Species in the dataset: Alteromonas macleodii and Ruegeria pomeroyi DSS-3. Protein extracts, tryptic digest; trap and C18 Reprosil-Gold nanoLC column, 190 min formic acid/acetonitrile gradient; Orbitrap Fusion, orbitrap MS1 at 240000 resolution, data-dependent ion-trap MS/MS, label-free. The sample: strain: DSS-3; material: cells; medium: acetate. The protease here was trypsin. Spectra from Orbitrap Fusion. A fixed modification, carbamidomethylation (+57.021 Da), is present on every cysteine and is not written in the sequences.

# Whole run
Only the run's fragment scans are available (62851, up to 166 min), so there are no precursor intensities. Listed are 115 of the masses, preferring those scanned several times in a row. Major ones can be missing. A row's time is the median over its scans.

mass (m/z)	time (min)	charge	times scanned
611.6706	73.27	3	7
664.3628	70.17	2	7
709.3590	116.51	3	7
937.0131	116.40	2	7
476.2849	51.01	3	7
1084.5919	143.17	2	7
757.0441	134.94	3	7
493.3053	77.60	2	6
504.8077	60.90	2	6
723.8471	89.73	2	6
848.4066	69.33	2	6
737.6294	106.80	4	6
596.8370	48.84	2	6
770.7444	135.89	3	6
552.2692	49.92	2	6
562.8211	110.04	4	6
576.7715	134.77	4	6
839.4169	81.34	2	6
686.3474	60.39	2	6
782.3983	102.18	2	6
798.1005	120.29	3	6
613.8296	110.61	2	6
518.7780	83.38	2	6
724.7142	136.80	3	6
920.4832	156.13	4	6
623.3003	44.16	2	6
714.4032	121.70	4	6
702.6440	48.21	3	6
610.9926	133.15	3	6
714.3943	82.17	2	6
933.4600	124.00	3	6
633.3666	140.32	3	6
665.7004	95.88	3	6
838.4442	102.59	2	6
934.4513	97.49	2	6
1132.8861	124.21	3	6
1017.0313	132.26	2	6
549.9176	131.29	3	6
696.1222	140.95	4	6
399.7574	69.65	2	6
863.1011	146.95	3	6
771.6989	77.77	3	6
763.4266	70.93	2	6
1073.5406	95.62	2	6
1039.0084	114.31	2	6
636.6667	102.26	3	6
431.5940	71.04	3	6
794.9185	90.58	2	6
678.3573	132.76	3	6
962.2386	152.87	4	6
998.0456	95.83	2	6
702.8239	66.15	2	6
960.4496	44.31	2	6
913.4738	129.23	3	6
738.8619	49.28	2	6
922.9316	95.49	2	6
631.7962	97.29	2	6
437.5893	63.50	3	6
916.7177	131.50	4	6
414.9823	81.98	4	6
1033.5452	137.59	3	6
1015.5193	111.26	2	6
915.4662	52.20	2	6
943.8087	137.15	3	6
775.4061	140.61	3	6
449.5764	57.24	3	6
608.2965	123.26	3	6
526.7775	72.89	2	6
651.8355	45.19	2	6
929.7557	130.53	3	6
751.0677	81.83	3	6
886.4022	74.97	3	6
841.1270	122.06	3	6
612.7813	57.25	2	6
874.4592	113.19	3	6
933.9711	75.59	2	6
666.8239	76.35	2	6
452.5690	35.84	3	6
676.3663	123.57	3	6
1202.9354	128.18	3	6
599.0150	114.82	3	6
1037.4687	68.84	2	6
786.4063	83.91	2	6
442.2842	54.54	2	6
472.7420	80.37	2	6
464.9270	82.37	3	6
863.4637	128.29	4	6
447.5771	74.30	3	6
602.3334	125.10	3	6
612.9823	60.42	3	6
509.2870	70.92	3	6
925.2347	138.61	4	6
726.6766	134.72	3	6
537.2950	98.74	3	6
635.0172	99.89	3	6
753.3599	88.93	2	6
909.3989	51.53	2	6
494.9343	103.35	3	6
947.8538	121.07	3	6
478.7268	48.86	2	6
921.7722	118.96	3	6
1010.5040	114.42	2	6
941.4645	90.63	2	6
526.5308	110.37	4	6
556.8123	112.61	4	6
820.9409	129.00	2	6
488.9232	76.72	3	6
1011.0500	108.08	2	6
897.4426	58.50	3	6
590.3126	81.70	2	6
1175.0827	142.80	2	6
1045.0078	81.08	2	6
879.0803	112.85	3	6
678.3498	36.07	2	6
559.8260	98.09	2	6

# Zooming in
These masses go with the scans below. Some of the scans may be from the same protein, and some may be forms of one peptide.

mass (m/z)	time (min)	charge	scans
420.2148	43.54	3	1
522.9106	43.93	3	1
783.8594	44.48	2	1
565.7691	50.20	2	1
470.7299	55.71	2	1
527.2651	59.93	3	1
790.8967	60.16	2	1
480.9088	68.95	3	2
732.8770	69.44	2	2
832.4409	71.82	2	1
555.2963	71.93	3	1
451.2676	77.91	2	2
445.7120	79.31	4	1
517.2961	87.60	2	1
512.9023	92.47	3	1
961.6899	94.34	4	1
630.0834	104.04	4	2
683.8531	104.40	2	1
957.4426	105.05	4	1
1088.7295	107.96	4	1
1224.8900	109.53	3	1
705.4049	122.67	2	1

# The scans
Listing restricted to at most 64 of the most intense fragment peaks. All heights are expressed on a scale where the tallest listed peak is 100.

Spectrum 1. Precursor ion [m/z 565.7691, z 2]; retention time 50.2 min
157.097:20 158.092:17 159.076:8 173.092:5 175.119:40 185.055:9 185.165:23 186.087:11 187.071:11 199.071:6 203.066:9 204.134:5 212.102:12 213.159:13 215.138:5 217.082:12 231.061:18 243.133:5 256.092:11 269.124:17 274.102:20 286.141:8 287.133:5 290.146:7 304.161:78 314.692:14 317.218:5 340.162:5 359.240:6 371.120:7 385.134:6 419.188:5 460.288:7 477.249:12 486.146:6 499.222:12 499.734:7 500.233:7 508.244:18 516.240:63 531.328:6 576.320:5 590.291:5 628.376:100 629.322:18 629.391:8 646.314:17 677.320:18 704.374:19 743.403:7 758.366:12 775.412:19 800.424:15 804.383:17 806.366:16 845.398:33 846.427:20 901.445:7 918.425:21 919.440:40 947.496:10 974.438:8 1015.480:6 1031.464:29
Peak assignments: 175.119 = y1 +R | 304.161 = y2 +E | 419.188 = y3 +D | 516.240 = y4 +P | 629.322 = y5 +I | 758.366 = y6 +E | 845.398 = y7 +S | 974.438 = y8 +E | 1031.464 = y9 +G | 157.097 = b2 +VG | 286.141 = b3 +E | 158.092 = y1-NH3 | 287.133 = y2-NH3 | 256.092 = internal-GES-H2O | 274.102 = internal-GES
Candidate: VGESEIPDER
Confidence in the match: secure
From: site-specific DNA-methyltransferase (adenine-specific) (hsdM, Q5LPW6)
Probable second peptide in the scan: IPNGTGGLEDR, charge 2, m/z 564.79; its peaks: 290.146 = y2 | 646.314 = y6 | 804.383 = y8 | 918.425 = y9 | 1015.480 = y10

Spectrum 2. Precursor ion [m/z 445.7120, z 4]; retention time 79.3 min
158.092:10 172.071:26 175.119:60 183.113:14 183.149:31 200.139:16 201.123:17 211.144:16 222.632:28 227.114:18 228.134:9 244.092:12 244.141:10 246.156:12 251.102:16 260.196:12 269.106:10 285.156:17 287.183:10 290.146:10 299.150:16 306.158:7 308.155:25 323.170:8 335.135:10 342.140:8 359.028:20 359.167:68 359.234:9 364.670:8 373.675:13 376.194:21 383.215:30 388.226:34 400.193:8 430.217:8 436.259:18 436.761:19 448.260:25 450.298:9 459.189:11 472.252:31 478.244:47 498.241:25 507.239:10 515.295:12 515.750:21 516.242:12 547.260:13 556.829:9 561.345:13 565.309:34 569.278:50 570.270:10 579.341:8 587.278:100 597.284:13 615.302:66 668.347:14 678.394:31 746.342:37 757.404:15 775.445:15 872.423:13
Peak assignments: 175.119 = y1 +R | 306.158 = y2 +M | 478.244 = y4 +TA | 615.302 = y5 +H | 308.155 = y5 2+ | 746.342 = y6 +M | 373.675 = y6 2+ | 430.217 = y7 2+ +L | 515.750 = y9 2+ +GN | 597.284 = y10 2+ +Y | 244.141 = b2 +SR | 359.167 = b3 +D | 472.252 = b4 +I | 587.278 = b5 +D | 158.092 = y1-NH3 | 299.150 = y5-H2O 2+ | 364.670 = y6-H2O 2+ | 507.239 = y9-NH3 2+ | 227.114 = b2-NH3 | 342.140 = b3-NH3 | 172.071 = internal-GN | 200.139 = internal-NL-CO | 228.134 = internal-NL | 269.106 = internal-MH | 285.156 = internal-GNL | 335.135 = internal-YGN
Candidate: SRDIDYGNLMHTAMR
Confidence in the match: secure
From: Stringent starvation protein B (SPO1907, Q5LS62)
Probable second peptide in the scan: IDQRFPLDQVADAHR, charge 4, m/z 445.98; its peaks: 383.215 = y3 | 498.241 = y4 | 569.278 = y5 | 668.347 = y6

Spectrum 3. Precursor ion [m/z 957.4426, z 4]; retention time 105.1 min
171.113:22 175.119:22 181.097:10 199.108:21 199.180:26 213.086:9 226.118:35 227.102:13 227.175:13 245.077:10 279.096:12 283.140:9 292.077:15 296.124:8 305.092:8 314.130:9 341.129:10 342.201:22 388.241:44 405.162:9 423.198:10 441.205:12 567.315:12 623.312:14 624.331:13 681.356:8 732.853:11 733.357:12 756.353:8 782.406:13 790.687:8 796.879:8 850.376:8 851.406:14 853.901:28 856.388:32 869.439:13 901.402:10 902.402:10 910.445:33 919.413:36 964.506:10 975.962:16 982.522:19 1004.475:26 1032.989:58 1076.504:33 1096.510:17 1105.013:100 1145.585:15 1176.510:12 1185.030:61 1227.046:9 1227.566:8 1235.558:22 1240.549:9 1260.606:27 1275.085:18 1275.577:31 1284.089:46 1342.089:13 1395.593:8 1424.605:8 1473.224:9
Peak assignments: 175.119 = y1 +R | 388.241 = y3 +GR | 732.853 = y12 2+ | 796.879 = y13 2+ +Q | 853.901 = y14 2+ +N | 910.445 = y15 2+ +L | 975.962 = y16 2+ +M | 1004.475 = y17 2+ +G | 1032.989 = y18 2+ +G | 1076.504 = y19 2+ +S | 1105.013 = y20 2+ +G | 1185.030 = y21 2+ +C | 1235.558 = y22 2+ +T | 1284.089 = y23 2+ +P | 856.388 = y23 3+ | 227.175 = b2 +IL | 342.201 = b3 +D | 567.315 = b5 +PQ | 624.331 = b6 +G | 681.356 = b7 +G | 782.406 = b8 +T | 869.439 = b9 +S | 982.522 = b10 +L | 1145.585 = b11 +Y | 1260.606 = b12 +D | 1096.510 = y20-NH3 2+ | 1176.510 = y21-NH3 2+ | 1227.046 = y22-NH3 2+ | 1275.085 = y23-H2O 2+ | 1275.577 = y23-NH3 2+ | 964.506 = b10-H2O | 199.180 = a2 | 171.113 = internal-PT-CO | 181.097 = internal-PT-H2O | 199.108 = internal-PT | 213.086 = internal-DP | 226.118 = internal-PQ | 279.096 = internal-YD | 283.140 = internal-PQG | 305.092 = internal-CGS | 441.205 = internal-PQGGT | 733.357 = y12 2+ 13C
Candidate: ILDPQGGTSLYDPTCGSGGMLNQGYEYALQHDGRR
Confidence in the match: secure
From: site-specific DNA-methyltransferase (adenine-specific) (hsdM, Q5LPW6)

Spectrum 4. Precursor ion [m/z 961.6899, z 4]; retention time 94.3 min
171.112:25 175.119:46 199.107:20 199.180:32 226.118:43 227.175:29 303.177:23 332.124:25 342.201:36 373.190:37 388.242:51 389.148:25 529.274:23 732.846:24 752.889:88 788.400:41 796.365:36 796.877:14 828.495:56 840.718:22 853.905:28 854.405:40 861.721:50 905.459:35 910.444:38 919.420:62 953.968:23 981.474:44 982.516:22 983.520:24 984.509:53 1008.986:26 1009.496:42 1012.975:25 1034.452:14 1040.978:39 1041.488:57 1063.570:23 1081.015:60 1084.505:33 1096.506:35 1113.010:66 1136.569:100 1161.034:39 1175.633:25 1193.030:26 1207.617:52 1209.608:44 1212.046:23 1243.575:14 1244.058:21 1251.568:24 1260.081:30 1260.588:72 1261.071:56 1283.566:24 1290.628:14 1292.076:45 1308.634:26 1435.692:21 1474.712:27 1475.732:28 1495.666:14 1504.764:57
Peak assignments: 175.119 = y1 +R | 388.242 = y3 +GR | 732.846 = y12 2+ | 796.877 = y13 2+ +Q | 853.905 = y14 2+ +N | 910.444 = y15 2+ +L | 1040.978 = y18 2+ +GGM(+15.99) | 1084.505 = y19 2+ +S | 1113.010 = y20 2+ +G | 1193.030 = y21 2+ +C | 1292.076 = y23 2+ +PT | 861.721 = y23 3+ | 227.175 = b2 +IL | 342.201 = b3 +D | 982.516 = b10 | 1260.588 = b12 +YD | 1008.986 = y18-CH4SO 2+ | 1081.015 = y20-CH4SO 2+ | 1260.081 = y23-CH4SO 2+ | 1283.566 = y23-NH3 2+ | 199.180 = a2 | 854.405 = y14 2+ 13C | 983.520 = b10 13C | 1009.496 = y18-CH4SO 2+ 13C | 1041.488 = y18 2+ 13C
Candidate: ILDPQGGTSLYDPTCGSGGM(+15.99)LNQGYEYALQHDGRR with an M+1 precursor
Confidence in the match: probable
From: site-specific DNA-methyltransferase (adenine-specific) (hsdM, Q5LPW6)

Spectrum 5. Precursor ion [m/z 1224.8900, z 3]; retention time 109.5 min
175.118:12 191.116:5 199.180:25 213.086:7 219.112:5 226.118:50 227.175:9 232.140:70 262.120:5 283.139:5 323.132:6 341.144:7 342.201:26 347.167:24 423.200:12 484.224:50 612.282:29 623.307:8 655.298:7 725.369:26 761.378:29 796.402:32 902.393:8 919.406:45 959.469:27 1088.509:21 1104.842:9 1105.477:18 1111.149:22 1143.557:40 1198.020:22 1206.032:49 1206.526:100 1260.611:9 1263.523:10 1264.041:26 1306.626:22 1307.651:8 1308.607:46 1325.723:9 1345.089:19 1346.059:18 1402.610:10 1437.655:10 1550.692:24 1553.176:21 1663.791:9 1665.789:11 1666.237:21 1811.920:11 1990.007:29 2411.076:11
Peak assignments: 175.118 = y1 +R | 232.140 = y2 +G | 347.167 = y3 +D | 484.224 = y4 +H | 612.282 = y5 +Q | 725.369 = y6 +L | 796.402 = y7 +A | 959.469 = y8 +Y | 1088.509 = y9 +E | 1308.607 = y11 +GY | 1550.692 = y13 +NQ | 1663.791 = y14 +L | 2411.076 = y22 | 1206.032 = y22 2+ | 1263.523 = y23 2+ +D | 1345.089 = y24 2+ +Y | 227.175 = b2 +IL | 342.201 = b3 +D | 1260.611 = b12 | 199.180 = a2 | 213.086 = internal-DP | 226.118 = internal-PQ | 283.139 = internal-PQG | 341.144 = internal-DPQ | 1206.526 = y22 2+ 13C
Candidate: ILDPQGGTSLYDPTCGSGGMLNQGYEYALQHDGR with an M+2 precursor
Confidence in the match: secure
From: site-specific DNA-methyltransferase (adenine-specific) (hsdM, Q5LPW6)

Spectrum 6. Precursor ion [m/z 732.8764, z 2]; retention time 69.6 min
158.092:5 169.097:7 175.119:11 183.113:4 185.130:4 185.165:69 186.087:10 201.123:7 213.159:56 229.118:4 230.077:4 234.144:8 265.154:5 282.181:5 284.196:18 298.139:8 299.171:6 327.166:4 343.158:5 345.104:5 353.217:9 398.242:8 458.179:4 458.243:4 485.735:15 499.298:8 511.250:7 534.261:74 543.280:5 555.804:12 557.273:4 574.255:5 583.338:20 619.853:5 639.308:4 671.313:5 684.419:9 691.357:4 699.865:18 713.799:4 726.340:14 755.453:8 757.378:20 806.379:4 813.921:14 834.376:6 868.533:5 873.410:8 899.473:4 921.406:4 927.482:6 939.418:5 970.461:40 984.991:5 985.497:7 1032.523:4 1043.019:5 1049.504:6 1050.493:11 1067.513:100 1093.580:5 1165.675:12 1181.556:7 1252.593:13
Peak assignments: 234.144 = y2 +SK | 511.250 = y4 +NY | 639.308 = y5 +Q | 726.340 = y6 +S | 873.410 = y7 +F | 970.461 = y8 +P | 485.735 = y8 2+ | 1067.513 = y9 +P | 534.261 = y9 2+ | 1181.556 = y10 +N | 1252.593 = y11 +A | 213.159 = b2 +VI | 284.196 = b3 +A | 398.242 = b4 +N | 1049.504 = y9-H2O | 1050.493 = y9-NH3 | 185.165 = a2 | 158.092 = internal-AN-CO | 186.087 = internal-AN | 299.171 = internal-IAN | 557.273 = internal-PPFSQ | 671.313 = internal-PPFSQN
Candidate: VIANPPFSQNYSK
Confidence in the match: secure
From: site-specific DNA-methyltransferase (adenine-specific) (hsdM, Q5LPW6)

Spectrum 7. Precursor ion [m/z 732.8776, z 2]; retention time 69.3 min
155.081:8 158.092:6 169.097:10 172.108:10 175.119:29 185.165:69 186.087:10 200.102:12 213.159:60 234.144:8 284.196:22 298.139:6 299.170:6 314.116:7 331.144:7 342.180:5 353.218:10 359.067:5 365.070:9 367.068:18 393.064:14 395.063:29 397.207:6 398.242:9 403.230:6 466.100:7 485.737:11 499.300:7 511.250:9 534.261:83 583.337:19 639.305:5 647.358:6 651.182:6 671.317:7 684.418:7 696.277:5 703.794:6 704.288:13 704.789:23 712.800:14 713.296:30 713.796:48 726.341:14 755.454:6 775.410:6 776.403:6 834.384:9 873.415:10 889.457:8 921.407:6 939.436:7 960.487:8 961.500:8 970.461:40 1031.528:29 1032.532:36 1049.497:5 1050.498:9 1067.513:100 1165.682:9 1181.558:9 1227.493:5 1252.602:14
Same precursor as scan 6 and at about the same time. The peaks in common include that scan's y6, y7, y8, y8 2+, y9, y9 2+, y10 and y11.
Peak assignments: 234.144 = y2 +SK | 397.207 = y3 +Y | 511.250 = y4 +N | 639.305 = y5 +Q | 726.341 = y6 +S | 873.415 = y7 +F | 970.461 = y8 +P | 485.737 = y8 2+ | 1067.513 = y9 +P | 534.261 = y9 2+ | 1181.558 = y10 +N | 1252.602 = y11 +A | 213.159 = b2 +VI | 284.196 = b3 +A | 398.242 = b4 +N | 1049.497 = y9-H2O | 185.165 = a2 | 158.092 = internal-AN-CO | 186.087 = internal-AN | 299.170 = internal-IAN | 342.180 = internal-PPF | 671.317 = internal-PPFSQN
Candidate: VIANPPFSQNYSK
Confidence in the match: secure
From: site-specific DNA-methyltransferase (adenine-specific) (hsdM, Q5LPW6)

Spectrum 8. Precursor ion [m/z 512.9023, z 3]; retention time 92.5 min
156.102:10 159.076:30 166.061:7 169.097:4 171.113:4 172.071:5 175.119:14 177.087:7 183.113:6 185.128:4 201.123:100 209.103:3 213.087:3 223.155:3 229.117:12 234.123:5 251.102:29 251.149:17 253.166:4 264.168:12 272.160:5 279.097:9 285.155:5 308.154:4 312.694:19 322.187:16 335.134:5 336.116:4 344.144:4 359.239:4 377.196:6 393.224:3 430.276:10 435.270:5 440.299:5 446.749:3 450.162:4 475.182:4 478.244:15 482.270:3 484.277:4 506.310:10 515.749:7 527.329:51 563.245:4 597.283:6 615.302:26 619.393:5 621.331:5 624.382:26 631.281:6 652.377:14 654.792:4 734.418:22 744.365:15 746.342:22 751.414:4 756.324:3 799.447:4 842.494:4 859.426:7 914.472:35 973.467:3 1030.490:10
Against scan 2, this peptide measures about 243.13 Da lighter. The peaks in common include that scan's y1, y4, y5, y5 2+, y6, y9 2+ and y10 2+. Shifted by that mass: that scan's b4 to 229.117 (b2 here), b5 to 344.144 (b3 here).
Peak assignments: 175.119 = y1 +R | 377.196 = y3 +AM | 478.244 = y4 +T | 615.302 = y5 +H | 308.154 = y5 2+ | 746.342 = y6 +M | 859.426 = y7 +L | 973.467 = y8 +N | 1030.490 = y9 +G | 515.749 = y9 2+ | 597.283 = y10 2+ +Y | 654.792 = y11 2+ +D | 229.117 = b2 +DI | 344.144 = b3 +D | 201.123 = a2 | 285.155 = internal-GNL | 335.134 = internal-YGN | 336.116 = internal-DYG | 450.162 = internal-DYGN
Candidate: DIDYGNLMHTAMR
Confidence in the match: secure
From: Stringent starvation protein B (SPO1907, Q5LS62)
Probable second peptide in the scan: GLIRPDFDPPALAR, charge 3, m/z 513.29; its peaks: 171.113 = b2 | 359.239 = y3 | 430.276 = y4 | 440.299 = b4 | 527.329 = y5 | 624.382 = y6 | 652.377 = b6 | 799.447 = b7 | 914.472 = b8

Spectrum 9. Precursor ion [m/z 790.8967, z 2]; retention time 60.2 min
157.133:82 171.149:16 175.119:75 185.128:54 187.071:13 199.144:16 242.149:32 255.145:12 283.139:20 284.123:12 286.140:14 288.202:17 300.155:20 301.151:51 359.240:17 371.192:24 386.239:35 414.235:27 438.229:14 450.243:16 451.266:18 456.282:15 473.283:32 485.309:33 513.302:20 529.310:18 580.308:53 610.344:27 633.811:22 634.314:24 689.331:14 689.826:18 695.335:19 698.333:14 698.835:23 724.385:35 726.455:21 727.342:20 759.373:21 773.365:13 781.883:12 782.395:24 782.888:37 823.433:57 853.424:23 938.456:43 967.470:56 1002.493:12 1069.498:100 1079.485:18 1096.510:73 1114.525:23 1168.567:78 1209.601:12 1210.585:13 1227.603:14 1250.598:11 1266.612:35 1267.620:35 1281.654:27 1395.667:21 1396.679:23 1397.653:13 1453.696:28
Peak assignments: 175.119 = y1 +R | 288.202 = y2 +L | 359.240 = y3 +A | 473.283 = y4 +N | 610.344 = y5 +H | 724.385 = y6 +N | 853.424 = y7 +E | 967.470 = y8 +N | 1096.510 = y9 +E | 1209.601 = y10 +L | 1266.612 = y11 +G | 633.811 = y11 2+ | 1395.667 = y12 +E | 698.333 = y12 2+ | 185.128 = b2 +AL | 371.192 = b4 +EG | 1079.485 = y9-NH3 | 689.331 = y12-H2O 2+ | 689.826 = y12-NH3 2+ | 157.133 = a2 | 781.883 = precursor-NH3 2+ | 300.155 = internal-LEG | 634.314 = y11 2+ 13C | 698.835 = y12 2+ 13C | 1267.620 = y11 13C | 1396.679 = y12 13C
Candidate: ALEGLENENHNALR with an M+1 precursor
Confidence in the match: secure
From: site-specific DNA-methyltransferase (adenine-specific) (hsdM, Q5LPW6)

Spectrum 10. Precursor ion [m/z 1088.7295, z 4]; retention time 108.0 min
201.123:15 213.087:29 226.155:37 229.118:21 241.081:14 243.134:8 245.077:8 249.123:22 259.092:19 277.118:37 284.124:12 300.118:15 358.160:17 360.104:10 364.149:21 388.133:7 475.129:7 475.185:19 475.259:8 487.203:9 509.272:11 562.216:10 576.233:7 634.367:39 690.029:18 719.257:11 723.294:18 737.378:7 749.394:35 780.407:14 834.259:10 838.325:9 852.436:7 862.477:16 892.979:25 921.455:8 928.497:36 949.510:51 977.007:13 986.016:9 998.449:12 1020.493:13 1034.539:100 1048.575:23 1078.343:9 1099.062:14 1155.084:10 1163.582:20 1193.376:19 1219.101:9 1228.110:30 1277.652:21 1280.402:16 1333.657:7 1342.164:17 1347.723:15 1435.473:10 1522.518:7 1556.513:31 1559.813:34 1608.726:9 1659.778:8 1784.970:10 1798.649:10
Peak assignments: 634.367 = y5 | 749.394 = y6 +D | 862.477 = y7 +L | 949.510 = y8 +S | 475.259 = y8 2+ | 1048.575 = y9 +V | 1347.723 = y12 +AEV | 1559.813 = y14 +PD | 780.407 = y14 2+ | 1784.970 = y16 +PK | 892.979 = y16 2+ | 928.497 = y17 2+ +A | 986.016 = y18 2+ +D | 1034.539 = y19 2+ +P | 690.029 = y19 3+ | 1099.062 = y20 2+ +E | 1163.582 = y21 2+ +E | 1228.110 = y22 2+ +E | 1277.652 = y23 2+ +V | 1342.164 = y24 2+ +E | 277.118 = b2 +FE | 364.149 = b3 +S | 576.233 = b5 +PD | 723.294 = b6 +F | 838.325 = b7 +D | 1556.513 = b13 | 1798.649 = b15 +IE | 226.155 = y2-H2O | 977.007 = y18-H2O 2+ | 1219.101 = y22-H2O 2+ | 1333.657 = y24-NH3 2+ | 249.123 = a2 | 201.123 = internal-SL | 213.087 = internal-PD | 229.118 = internal-DI | 241.081 = internal-EE-H2O | 243.134 = internal-IE | 245.077 = internal-DE | 259.092 = internal-EE | 284.124 = internal-PDA | 300.118 = internal-SPD | 358.160 = internal-DIE | 360.104 = internal-DED | 388.133 = internal-EEE | 475.129 = internal-DEDD | 475.185 = internal-PDFD | 487.203 = internal-EVEE | 509.272 = internal-PDAPK
Candidate: FESPDFDEDDEDDIEVEEEPDAPKPDAEVVSLDSFRKP
Confidence in the match: secure
From: Stringent starvation protein B (SPO1907, Q5LS62)

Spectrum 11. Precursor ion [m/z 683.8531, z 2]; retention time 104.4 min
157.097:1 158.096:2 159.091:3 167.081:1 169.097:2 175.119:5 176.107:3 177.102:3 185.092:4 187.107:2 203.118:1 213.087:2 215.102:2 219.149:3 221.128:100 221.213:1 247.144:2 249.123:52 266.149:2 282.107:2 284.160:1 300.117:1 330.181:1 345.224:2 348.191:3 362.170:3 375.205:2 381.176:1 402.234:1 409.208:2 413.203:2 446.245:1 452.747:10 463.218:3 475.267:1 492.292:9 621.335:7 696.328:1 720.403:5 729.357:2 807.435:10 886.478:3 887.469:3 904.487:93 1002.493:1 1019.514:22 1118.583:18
Peak assignments: 175.119 = y1 +R | 345.224 = y3 +GL | 492.292 = y4 +F | 621.335 = y5 +E | 720.403 = y6 +V | 807.435 = y7 +S | 904.487 = y8 +P | 452.747 = y8 2+ | 1019.514 = y9 +D | 1118.583 = y10 +V | 249.123 = b2 +TF | 348.191 = b3 +V | 463.218 = b4 +D | 475.267 = y4-NH3 | 886.478 = y8-H2O | 887.469 = y8-NH3 | 1002.493 = y9-NH3 | 330.181 = b3-H2O | 221.128 = a2 | 157.097 = internal-PS-CO | 167.081 = internal-PS-H2O | 169.097 = internal-SV-H2O | 185.092 = internal-PS | 187.107 = internal-SV | 213.087 = internal-DP | 215.102 = internal-VD | 219.149 = internal-FV-CO | 247.144 = internal-FV | 266.149 = internal-PSV-H2O | 282.107 = internal-DPS-H2O | 284.160 = internal-PSV | 300.117 = internal-DPS | 362.170 = internal-FVD | 413.203 = internal-PSVE
Candidate: TFVDPSVEFGLR
Confidence in the match: secure
From: Stringent starvation protein B (SPO1907, Q5LS62)

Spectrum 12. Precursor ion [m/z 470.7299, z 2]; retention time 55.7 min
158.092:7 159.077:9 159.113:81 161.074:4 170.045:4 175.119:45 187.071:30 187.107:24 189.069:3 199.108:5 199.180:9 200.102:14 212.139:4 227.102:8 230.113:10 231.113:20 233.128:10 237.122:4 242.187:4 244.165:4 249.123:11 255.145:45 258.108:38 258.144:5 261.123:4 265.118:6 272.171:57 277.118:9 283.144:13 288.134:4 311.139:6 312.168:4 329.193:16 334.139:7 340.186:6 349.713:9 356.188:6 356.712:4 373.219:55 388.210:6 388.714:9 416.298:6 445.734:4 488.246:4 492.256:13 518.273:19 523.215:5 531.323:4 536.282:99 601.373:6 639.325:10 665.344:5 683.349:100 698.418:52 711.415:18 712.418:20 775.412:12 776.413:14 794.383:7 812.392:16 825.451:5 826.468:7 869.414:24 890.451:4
Peak assignments: 175.119 = y1 +R | 272.171 = y2 +P | 373.219 = y3 +T | 536.282 = y4 +Y | 683.349 = y5 +F | 812.392 = y6 +E | 869.414 = y7 +G | 258.108 = b3 +AGE | 158.092 = y1-NH3 | 255.145 = y2-NH3 | 518.273 = y4-H2O | 665.344 = y5-H2O | 794.383 = y6-H2O | 230.113 = a3 | 159.077 = internal-GE-CO | 187.071 = internal-GE | 199.108 = internal-TP | 237.122 = internal-YT-CO | 249.123 = internal-EF-CO | 265.118 = internal-YT | 277.118 = internal-EF | 283.144 = internal-FY-CO | 311.139 = internal-FY | 334.139 = internal-GEF
Candidate: AGEFYTPR
Confidence in the match: secure
From: site-specific DNA-methyltransferase (adenine-specific) (hsdM, Q5LPW6)
Probable second peptide in the scan: SVAAGMNPM(+15.99)DLKR, charge 3, m/z 469.24; its peaks: 187.107 = b2 | 258.144 = b3 | 416.298 = y3 | 531.323 = y4 | 775.412 = y6

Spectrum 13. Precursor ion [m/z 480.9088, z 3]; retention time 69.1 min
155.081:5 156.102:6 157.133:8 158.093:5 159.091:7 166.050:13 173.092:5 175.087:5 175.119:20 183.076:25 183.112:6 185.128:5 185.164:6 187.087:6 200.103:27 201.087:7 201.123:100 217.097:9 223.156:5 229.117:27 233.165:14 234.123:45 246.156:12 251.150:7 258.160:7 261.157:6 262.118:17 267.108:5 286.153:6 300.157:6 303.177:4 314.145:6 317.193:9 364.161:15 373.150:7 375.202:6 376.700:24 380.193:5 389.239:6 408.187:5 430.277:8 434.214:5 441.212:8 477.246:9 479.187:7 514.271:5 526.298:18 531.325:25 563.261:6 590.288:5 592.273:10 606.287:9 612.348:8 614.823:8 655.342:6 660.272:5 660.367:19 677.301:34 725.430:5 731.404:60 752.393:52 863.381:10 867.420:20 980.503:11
Peak assignments: 389.239 = y3 +IEK | 526.298 = y4 +H | 655.342 = y5 +E | 752.393 = y6 +P | 376.700 = y6 2+ | 867.420 = y7 +D | 434.214 = y7 2+ | 980.503 = y8 +I | 200.103 = b2 +AQ | 314.145 = b3 +N | 183.076 = b2-NH3 | 286.153 = a3 | 364.161 = internal-PEH | 375.202 = internal-NFI | 380.193 = internal-EHI | 477.246 = internal-PEHI | 479.187 = internal-DPEH | 606.287 = internal-PEHIE
Candidate: AQNFIDPEHIEK
Confidence in the match: secure
From: site-specific DNA-methyltransferase (adenine-specific) (hsdM, Q5LPW6)
Probable second peptide in the scan: DIAETLAAR, charge 2, m/z 480.26; its peaks: 175.119 = y1 | 229.117 = b2 | 246.156 = y2 | 300.157 = b3 | 317.193 = y3 | 430.277 = y4 | 531.325 = y5 | 660.367 = y6 | 731.404 = y7

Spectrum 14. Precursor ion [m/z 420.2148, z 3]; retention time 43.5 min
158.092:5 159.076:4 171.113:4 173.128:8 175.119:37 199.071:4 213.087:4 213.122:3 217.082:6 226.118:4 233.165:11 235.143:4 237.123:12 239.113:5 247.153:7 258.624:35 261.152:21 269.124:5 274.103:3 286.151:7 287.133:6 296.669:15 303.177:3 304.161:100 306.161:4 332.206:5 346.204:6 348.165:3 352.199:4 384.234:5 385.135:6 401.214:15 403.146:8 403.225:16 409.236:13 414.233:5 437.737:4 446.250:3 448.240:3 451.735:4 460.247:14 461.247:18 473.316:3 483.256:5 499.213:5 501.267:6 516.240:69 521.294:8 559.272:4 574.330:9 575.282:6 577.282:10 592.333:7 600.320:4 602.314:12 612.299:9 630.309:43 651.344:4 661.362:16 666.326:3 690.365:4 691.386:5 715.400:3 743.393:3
Against scan 1, the neutral mass is about 128.10 Da heavier. Recurring here: that scan's y1, y2 and y4. Shifted by that mass: that scan's b3 to 414.233 (b4 here).
Peak assignments: 175.119 = y1 +R | 304.161 = y2 +E | 516.240 = y4 +PD | 258.624 = y4 2+ | 414.233 = b4 | 501.267 = b5 +S | 630.309 = b6 +E | 743.393 = b7 +I | 158.092 = y1-NH3 | 286.151 = y2-H2O | 287.133 = y2-NH3 | 499.213 = y4-NH3 | 306.161 = y5-H2O 2+ | 483.256 = b5-H2O | 612.299 = b6-H2O | 602.314 = a6 | 715.400 = a7 | 199.071 = internal-ES-H2O | 213.087 = internal-PD | 217.082 = internal-ES | 274.103 = internal-GES | 403.146 = internal-GESE
Candidate: KVGESEIPDER
Confidence in the match: secure
From: site-specific DNA-methyltransferase (adenine-specific) (hsdM, Q5LPW6)

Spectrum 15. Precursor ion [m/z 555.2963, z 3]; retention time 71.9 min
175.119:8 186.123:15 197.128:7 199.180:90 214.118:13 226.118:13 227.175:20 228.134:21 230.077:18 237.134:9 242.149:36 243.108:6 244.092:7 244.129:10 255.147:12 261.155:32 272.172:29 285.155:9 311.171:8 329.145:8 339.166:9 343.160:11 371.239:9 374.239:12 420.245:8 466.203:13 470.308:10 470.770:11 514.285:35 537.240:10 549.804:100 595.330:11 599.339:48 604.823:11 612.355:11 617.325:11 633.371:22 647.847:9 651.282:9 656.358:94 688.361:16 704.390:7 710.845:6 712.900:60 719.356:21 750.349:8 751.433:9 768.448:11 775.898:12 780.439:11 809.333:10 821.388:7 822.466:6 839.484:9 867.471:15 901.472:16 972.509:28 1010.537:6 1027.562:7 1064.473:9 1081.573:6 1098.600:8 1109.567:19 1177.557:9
Peak assignments: 261.155 = y2 +NK | 374.239 = y3 +L | 617.325 = y5 +NE | 688.361 = y6 +A | 901.472 = y8 +NV | 972.509 = y9 +A | 1109.567 = y10 +H | 604.823 = y11 2+ +V | 719.356 = y13 2+ +ND | 775.898 = y14 2+ +L | 227.175 = b2 +LL | 244.129 = y2-NH3 | 710.845 = y13-NH3 2+ | 199.180 = a2 | 285.155 = internal-ANV | 329.145 = internal-NDV | 343.160 = internal-LND | 466.203 = internal-NDVH
Candidate: LLNDVHANVANELNK
Confidence in the match: secure
From: site-specific DNA-methyltransferase (adenine-specific) (hsdM, Q5LPW6)
Probable second peptide in the scan: GAILNVASTAGVSPRPR, charge 3, m/z 555.98; its peaks: 175.119 = y1 | 242.149 = b3 | 272.172 = y2 | 612.355 = y5 | 768.448 = y7 | 839.484 = y8 | 1027.562 = y10 | 1098.600 = y11

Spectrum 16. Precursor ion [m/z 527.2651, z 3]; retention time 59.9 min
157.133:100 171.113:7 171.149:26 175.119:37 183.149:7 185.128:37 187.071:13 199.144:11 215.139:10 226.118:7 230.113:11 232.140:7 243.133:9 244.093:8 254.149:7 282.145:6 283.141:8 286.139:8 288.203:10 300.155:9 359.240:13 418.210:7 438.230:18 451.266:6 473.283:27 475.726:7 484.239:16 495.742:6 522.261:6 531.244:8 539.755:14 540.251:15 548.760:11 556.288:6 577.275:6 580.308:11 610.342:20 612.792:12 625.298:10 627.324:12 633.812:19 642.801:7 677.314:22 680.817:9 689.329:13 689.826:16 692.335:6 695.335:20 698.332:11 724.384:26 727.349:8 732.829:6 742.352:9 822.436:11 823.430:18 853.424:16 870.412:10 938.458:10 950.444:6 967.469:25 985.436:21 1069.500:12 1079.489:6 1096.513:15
Peak assignments: 175.119 = y1 +R | 288.203 = y2 +L | 359.240 = y3 +A | 473.283 = y4 +N | 610.342 = y5 +H | 724.384 = y6 +N | 853.424 = y7 +E | 967.469 = y8 +N | 484.239 = y8 2+ | 1096.513 = y9 +E | 548.760 = y9 2+ | 633.812 = y11 2+ +GL | 698.332 = y12 2+ +E | 185.128 = b2 +AL | 418.210 = y7-H2O 2+ | 950.444 = y8-NH3 | 475.726 = y8-NH3 2+ | 1079.489 = y9-NH3 | 539.755 = y9-H2O 2+ | 540.251 = y9-NH3 2+ | 625.298 = y11-NH3 2+ | 689.329 = y12-H2O 2+ | 689.826 = y12-NH3 2+ | 157.133 = a2 | 171.113 = internal-GL | 187.071 = internal-EG | 215.139 = internal-LE-CO | 243.133 = internal-LE | 244.093 = internal-EN | 282.145 = internal-LEG-H2O | 300.155 = internal-LEG
Candidate: ALEGLENENHNALR
Confidence in the match: secure
From: site-specific DNA-methyltransferase (adenine-specific) (hsdM, Q5LPW6)
Probable second peptide in the scan: KGDIVMDKDEYIR, charge 3, m/z 527.94; its peaks: 451.266 = y3 | 580.308 = y4 | 695.335 = y5 | 823.430 = y6 | 938.458 = y7 | 1069.500 = y8

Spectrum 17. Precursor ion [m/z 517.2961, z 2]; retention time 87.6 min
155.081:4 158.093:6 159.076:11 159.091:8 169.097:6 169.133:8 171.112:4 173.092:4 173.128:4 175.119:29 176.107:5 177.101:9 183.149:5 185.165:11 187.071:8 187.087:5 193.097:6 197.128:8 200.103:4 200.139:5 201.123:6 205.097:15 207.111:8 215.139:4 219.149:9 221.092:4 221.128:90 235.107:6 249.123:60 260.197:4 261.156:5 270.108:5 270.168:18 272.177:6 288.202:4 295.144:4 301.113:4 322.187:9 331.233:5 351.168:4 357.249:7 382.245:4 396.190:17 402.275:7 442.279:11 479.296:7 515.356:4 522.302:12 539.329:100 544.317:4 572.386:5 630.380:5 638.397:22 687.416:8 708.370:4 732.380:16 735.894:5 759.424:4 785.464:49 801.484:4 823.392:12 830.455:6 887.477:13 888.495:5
Peak assignments: 175.119 = y1 +R | 442.279 = y4 +PVA | 539.329 = y5 +P | 270.168 = y5 2+ | 638.397 = y6 +V | 785.464 = y7 +F | 249.123 = b2 +TF | 396.190 = b3 +F | 158.093 = y1-NH3 | 522.302 = y5-NH3 | 221.128 = a2 | 169.133 = internal-VP-CO | 171.112 = internal-VA | 197.128 = internal-VP | 295.144 = internal-FF
Candidate: TFFVPPVAR
Confidence in the match: secure
From: site-specific DNA-methyltransferase (adenine-specific) (hsdM, Q5LPW6)
Probable second peptide in the scan: FGAEDLAALK, charge 2, m/z 517.78; its peaks: 205.097 = b2 | 260.197 = y2 | 331.233 = y3 | 515.356 = y5 | 630.380 = y6 | 759.424 = y7 | 830.455 = y8 | 887.477 = y9

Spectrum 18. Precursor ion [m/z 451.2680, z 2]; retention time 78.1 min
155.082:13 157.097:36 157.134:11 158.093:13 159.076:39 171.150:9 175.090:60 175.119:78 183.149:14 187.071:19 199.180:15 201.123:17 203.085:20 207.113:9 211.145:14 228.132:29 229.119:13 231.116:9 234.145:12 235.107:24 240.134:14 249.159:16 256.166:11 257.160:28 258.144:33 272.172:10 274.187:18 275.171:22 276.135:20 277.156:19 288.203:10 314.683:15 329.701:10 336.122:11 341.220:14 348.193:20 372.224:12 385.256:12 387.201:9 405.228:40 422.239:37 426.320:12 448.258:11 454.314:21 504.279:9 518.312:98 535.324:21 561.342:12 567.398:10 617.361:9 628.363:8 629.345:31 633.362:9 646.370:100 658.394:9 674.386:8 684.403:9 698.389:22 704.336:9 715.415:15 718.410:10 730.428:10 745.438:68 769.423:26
Peak assignments: 175.119 = y1 +R | 274.187 = y2 +V | 405.228 = y3 +M | 518.312 = y4 +L | 646.370 = y5 +Q | 745.438 = y6 +V | 157.097 = b2 +GV | 256.166 = b3 +V | 158.093 = y1-NH3 | 257.160 = y2-NH3 | 629.345 = y5-NH3 | 341.220 = internal-VQL
Candidate: GVVQLMVR
Confidence in the match: secure
From: site-specific DNA-methyltransferase (adenine-specific) (hsdM, Q5LPW6)
Probable second peptide in the scan: MAYLFQK, charge 2, m/z 450.74; its peaks: 203.085 = b2 | 275.171 = y2 | 422.239 = y3 | 535.324 = y4 | 698.389 = y5 | 769.423 = y6

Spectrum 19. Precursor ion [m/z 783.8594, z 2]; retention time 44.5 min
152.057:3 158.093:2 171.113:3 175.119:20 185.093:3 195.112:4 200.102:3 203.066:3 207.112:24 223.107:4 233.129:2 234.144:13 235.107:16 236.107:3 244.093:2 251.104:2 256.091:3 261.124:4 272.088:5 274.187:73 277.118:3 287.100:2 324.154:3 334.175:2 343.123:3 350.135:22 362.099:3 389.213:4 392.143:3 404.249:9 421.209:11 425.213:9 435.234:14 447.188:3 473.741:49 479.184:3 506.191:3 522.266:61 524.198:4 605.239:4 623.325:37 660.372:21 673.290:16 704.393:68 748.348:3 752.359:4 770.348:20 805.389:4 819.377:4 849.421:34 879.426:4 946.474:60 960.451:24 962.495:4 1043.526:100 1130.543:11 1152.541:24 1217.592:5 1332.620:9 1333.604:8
Peak assignments: 175.119 = y1 +R | 274.187 = y2 +V | 389.213 = y3 +D | 623.325 = y5 +PH | 849.421 = y7 +PE | 425.213 = y7 2+ | 946.474 = y8 +P | 473.741 = y8 2+ | 1043.526 = y9 +P | 522.266 = y9 2+ | 1217.592 = y11 +SS | 1332.620 = y12 +D | 235.107 = b2 +YA | 350.135 = b3 +D | 524.198 = b5 +SS | 158.093 = y1-NH3 | 506.191 = b5-H2O | 207.112 = a2 | 185.093 = internal-SP | 195.112 = internal-PP | 203.066 = internal-DS | 324.154 = internal-PPE | 421.209 = internal-PPPE | 479.184 = internal-EPHD | 673.290 = internal-PPEPHD
Candidate: YADSSPPPEPHDVR
Confidence in the match: secure
From: site-specific DNA-methyltransferase (adenine-specific) (hsdM, Q5LPW6)

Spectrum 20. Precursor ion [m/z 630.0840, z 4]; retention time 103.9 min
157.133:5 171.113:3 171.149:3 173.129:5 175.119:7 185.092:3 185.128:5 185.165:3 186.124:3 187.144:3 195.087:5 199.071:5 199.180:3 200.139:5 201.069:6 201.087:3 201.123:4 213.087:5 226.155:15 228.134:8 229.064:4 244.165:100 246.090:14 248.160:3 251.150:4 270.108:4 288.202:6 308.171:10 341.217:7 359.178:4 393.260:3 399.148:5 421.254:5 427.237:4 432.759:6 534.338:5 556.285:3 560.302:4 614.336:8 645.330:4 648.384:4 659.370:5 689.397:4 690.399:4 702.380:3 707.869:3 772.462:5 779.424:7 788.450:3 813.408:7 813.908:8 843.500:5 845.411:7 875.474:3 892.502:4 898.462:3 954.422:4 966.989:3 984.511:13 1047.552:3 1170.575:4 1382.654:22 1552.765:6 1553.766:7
Peak assignments: 244.165 = y2 +PK | 614.336 = y11 2+ | 813.408 = y15 2+ | 898.462 = y17 2+ +GI | 966.989 = y18 2+ +H | 246.090 = b2 +MN | 359.178 = b3 +L | 779.424 = b7 | 892.502 = b8 +I | 226.155 = y2-H2O | 229.064 = b2-NH3 | 875.474 = b8-NH3 | 308.171 = internal-LHG | 341.217 = internal-NLL | 399.148 = internal-PDAD | 421.254 = internal-LLHG | 813.908 = y15 2+ 13C
Candidate: MNLLLHGIPDADIRNGDTLVDPK
Confidence in the match: probable
From: site-specific DNA-methyltransferase (adenine-specific) (hsdM, Q5LPW6)

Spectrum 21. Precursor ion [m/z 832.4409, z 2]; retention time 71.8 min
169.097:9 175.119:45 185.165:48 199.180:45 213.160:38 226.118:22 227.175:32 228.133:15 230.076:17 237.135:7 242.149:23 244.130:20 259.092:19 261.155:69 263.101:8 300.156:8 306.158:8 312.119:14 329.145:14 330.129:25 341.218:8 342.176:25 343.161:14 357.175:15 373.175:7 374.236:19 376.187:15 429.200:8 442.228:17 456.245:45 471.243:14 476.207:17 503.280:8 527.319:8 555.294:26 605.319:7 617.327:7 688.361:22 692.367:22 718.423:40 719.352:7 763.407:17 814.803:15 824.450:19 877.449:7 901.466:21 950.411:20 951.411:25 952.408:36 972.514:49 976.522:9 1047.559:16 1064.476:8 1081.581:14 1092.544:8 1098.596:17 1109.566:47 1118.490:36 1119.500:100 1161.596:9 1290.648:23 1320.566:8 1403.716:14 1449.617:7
Same neutral mass as scan 15, in a different charge state and at about the same time. The peaks in common include scan 15's y2, y3, y5, y6, y8, y9, y10 and y13 2+.
Peak assignments: 261.155 = y2 +NK | 374.236 = y3 +L | 503.280 = y4 +E | 617.327 = y5 +N | 688.361 = y6 +A | 901.466 = y8 +NV | 972.514 = y9 +A | 1109.566 = y10 +H | 555.294 = y10 2+ | 719.352 = y13 2+ +NDV | 227.175 = b2 +LL | 341.218 = b3 +N | 456.245 = b4 +D | 692.367 = b6 +VH | 763.407 = b7 +A | 877.449 = b8 +N | 976.522 = b9 +V | 1047.559 = b10 +A | 1161.596 = b11 +N | 1290.648 = b12 +E | 1403.716 = b13 +L | 244.130 = y2-NH3 | 442.228 = y8-H2O 2+ | 1092.544 = y10-NH3 | 199.180 = a2 | 228.133 = internal-LN | 230.076 = internal-ND | 237.135 = internal-VH | 329.145 = internal-NDV | 343.161 = internal-LND | 357.175 = internal-NEL
Candidate: LLNDVHANVANELNK
Confidence in the match: secure
From: site-specific DNA-methyltransferase (adenine-specific) (hsdM, Q5LPW6)

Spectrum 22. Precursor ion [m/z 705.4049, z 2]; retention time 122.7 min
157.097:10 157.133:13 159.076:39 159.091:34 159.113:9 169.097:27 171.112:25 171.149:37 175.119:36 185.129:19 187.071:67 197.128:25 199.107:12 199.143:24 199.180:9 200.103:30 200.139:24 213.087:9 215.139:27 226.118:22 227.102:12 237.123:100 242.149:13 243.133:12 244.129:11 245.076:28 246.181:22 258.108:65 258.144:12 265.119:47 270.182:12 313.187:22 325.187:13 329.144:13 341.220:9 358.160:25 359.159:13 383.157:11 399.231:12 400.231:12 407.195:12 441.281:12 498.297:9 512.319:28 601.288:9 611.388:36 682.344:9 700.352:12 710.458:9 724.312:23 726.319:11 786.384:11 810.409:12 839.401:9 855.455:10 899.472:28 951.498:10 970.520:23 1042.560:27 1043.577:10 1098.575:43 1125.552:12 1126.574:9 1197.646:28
Peak assignments: none made
Candidate: unassigned

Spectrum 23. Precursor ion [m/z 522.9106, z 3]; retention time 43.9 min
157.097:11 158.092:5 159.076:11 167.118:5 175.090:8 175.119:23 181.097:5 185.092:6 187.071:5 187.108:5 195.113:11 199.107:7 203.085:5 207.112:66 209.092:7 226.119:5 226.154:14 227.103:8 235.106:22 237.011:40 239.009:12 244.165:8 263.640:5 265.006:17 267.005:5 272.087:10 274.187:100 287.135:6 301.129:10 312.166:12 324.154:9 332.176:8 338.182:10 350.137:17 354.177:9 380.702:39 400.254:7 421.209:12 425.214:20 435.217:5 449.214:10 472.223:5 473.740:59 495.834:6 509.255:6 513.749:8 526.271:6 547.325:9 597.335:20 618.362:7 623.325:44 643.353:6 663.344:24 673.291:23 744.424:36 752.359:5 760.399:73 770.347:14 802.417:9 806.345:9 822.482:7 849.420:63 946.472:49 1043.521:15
The same neutral mass as scan 19, in a different charge state. The peaks in common include scan 19's y1, y2, y5, y7, y7 2+, y8, y8 2+ and y9.
Peak assignments: 175.119 = y1 +R | 274.187 = y2 +V | 195.113 = y3 2+ +D | 526.271 = y4 +H | 263.640 = y4 2+ | 623.325 = y5 +P | 312.166 = y5 2+ | 752.359 = y6 +E | 849.420 = y7 +P | 425.214 = y7 2+ | 946.472 = y8 +P | 473.740 = y8 2+ | 1043.521 = y9 +P | 235.106 = b2 +YA | 350.137 = b3 +D | 158.092 = y1-NH3 | 513.749 = y9-NH3 2+ | 207.112 = a2 | 157.097 = internal-SP-CO | 159.076 = internal-AD-CO | 185.092 = internal-SP | 187.071 = internal-AD | 199.107 = internal-PE-CO | 209.092 = internal-PE-H2O | 227.103 = internal-PE | 324.154 = internal-PPE | 421.209 = internal-PPPE | 449.214 = internal-PHDV | 673.291 = internal-PPEPHD
Candidate: YADSSPPPEPHDVR
Confidence in the match: secure
From: site-specific DNA-methyltransferase (adenine-specific) (hsdM, Q5LPW6)

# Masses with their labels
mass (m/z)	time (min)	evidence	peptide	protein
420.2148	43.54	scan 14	KVGESEIPDER	hsdM
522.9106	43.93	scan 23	YADSSPPPEPHDVR	hsdM
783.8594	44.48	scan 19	YADSSPPPEPHDVR	hsdM
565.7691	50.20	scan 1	VGESEIPDER	hsdM
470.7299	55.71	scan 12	AGEFYTPR	hsdM
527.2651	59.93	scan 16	ALEGLENENHNALR	hsdM
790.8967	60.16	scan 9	ALEGLENENHNALR with an M+1 precursor	hsdM
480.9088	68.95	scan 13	AQNFIDPEHIEK	hsdM
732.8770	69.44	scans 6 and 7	VIANPPFSQNYSK	hsdM
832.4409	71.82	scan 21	LLNDVHANVANELNK	hsdM
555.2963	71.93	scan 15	LLNDVHANVANELNK	hsdM
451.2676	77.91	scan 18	GVVQLMVR	hsdM
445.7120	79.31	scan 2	SRDIDYGNLMHTAMR	Stringent starvation protein B (Q5LS62)
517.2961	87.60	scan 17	TFFVPPVAR	hsdM
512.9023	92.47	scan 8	DIDYGNLMHTAMR	Stringent starvation protein B (Q5LS62)
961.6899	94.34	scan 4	ILDPQGGTSLYDPTCGSGGM(+15.99)LNQGYEYALQHDGRR with an M+1 precursor	hsdM
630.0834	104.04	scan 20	MNLLLHGIPDADIRNGDTLVDPK	hsdM
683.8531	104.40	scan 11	TFVDPSVEFGLR	Stringent starvation protein B (Q5LS62)
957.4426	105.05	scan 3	ILDPQGGTSLYDPTCGSGGMLNQGYEYALQHDGRR	hsdM
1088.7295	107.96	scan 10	FESPDFDEDDEDDIEVEEEPDAPKPDAEVVSLDSFRKP	Stringent starvation protein B (Q5LS62)
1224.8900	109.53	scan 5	ILDPQGGTSLYDPTCGSGGMLNQGYEYALQHDGR with an M+2 precursor	hsdM
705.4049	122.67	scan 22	unassigned	-

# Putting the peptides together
- Scans 1, 3, 4, 5, 6, 7, 9, 12, 13, 14, 15, 16, 17, 18, 19, 20, 21 and 23: 13 peptides of site-specific DNA-methyltransferase (adenine-specific) (hsdM, Q5LPW6). These scans cover residues 85-93, 97-125, 136-146, 189-239, 257-279, 292-304, 422-433 and 469-482 of its 900 residues.
- Scans 2, 8, 10 and 11: 4 peptides of Stringent starvation protein B (SPO1907, Q5LS62). These scans cover residues 2-16 and 102-151 of its 151 residues.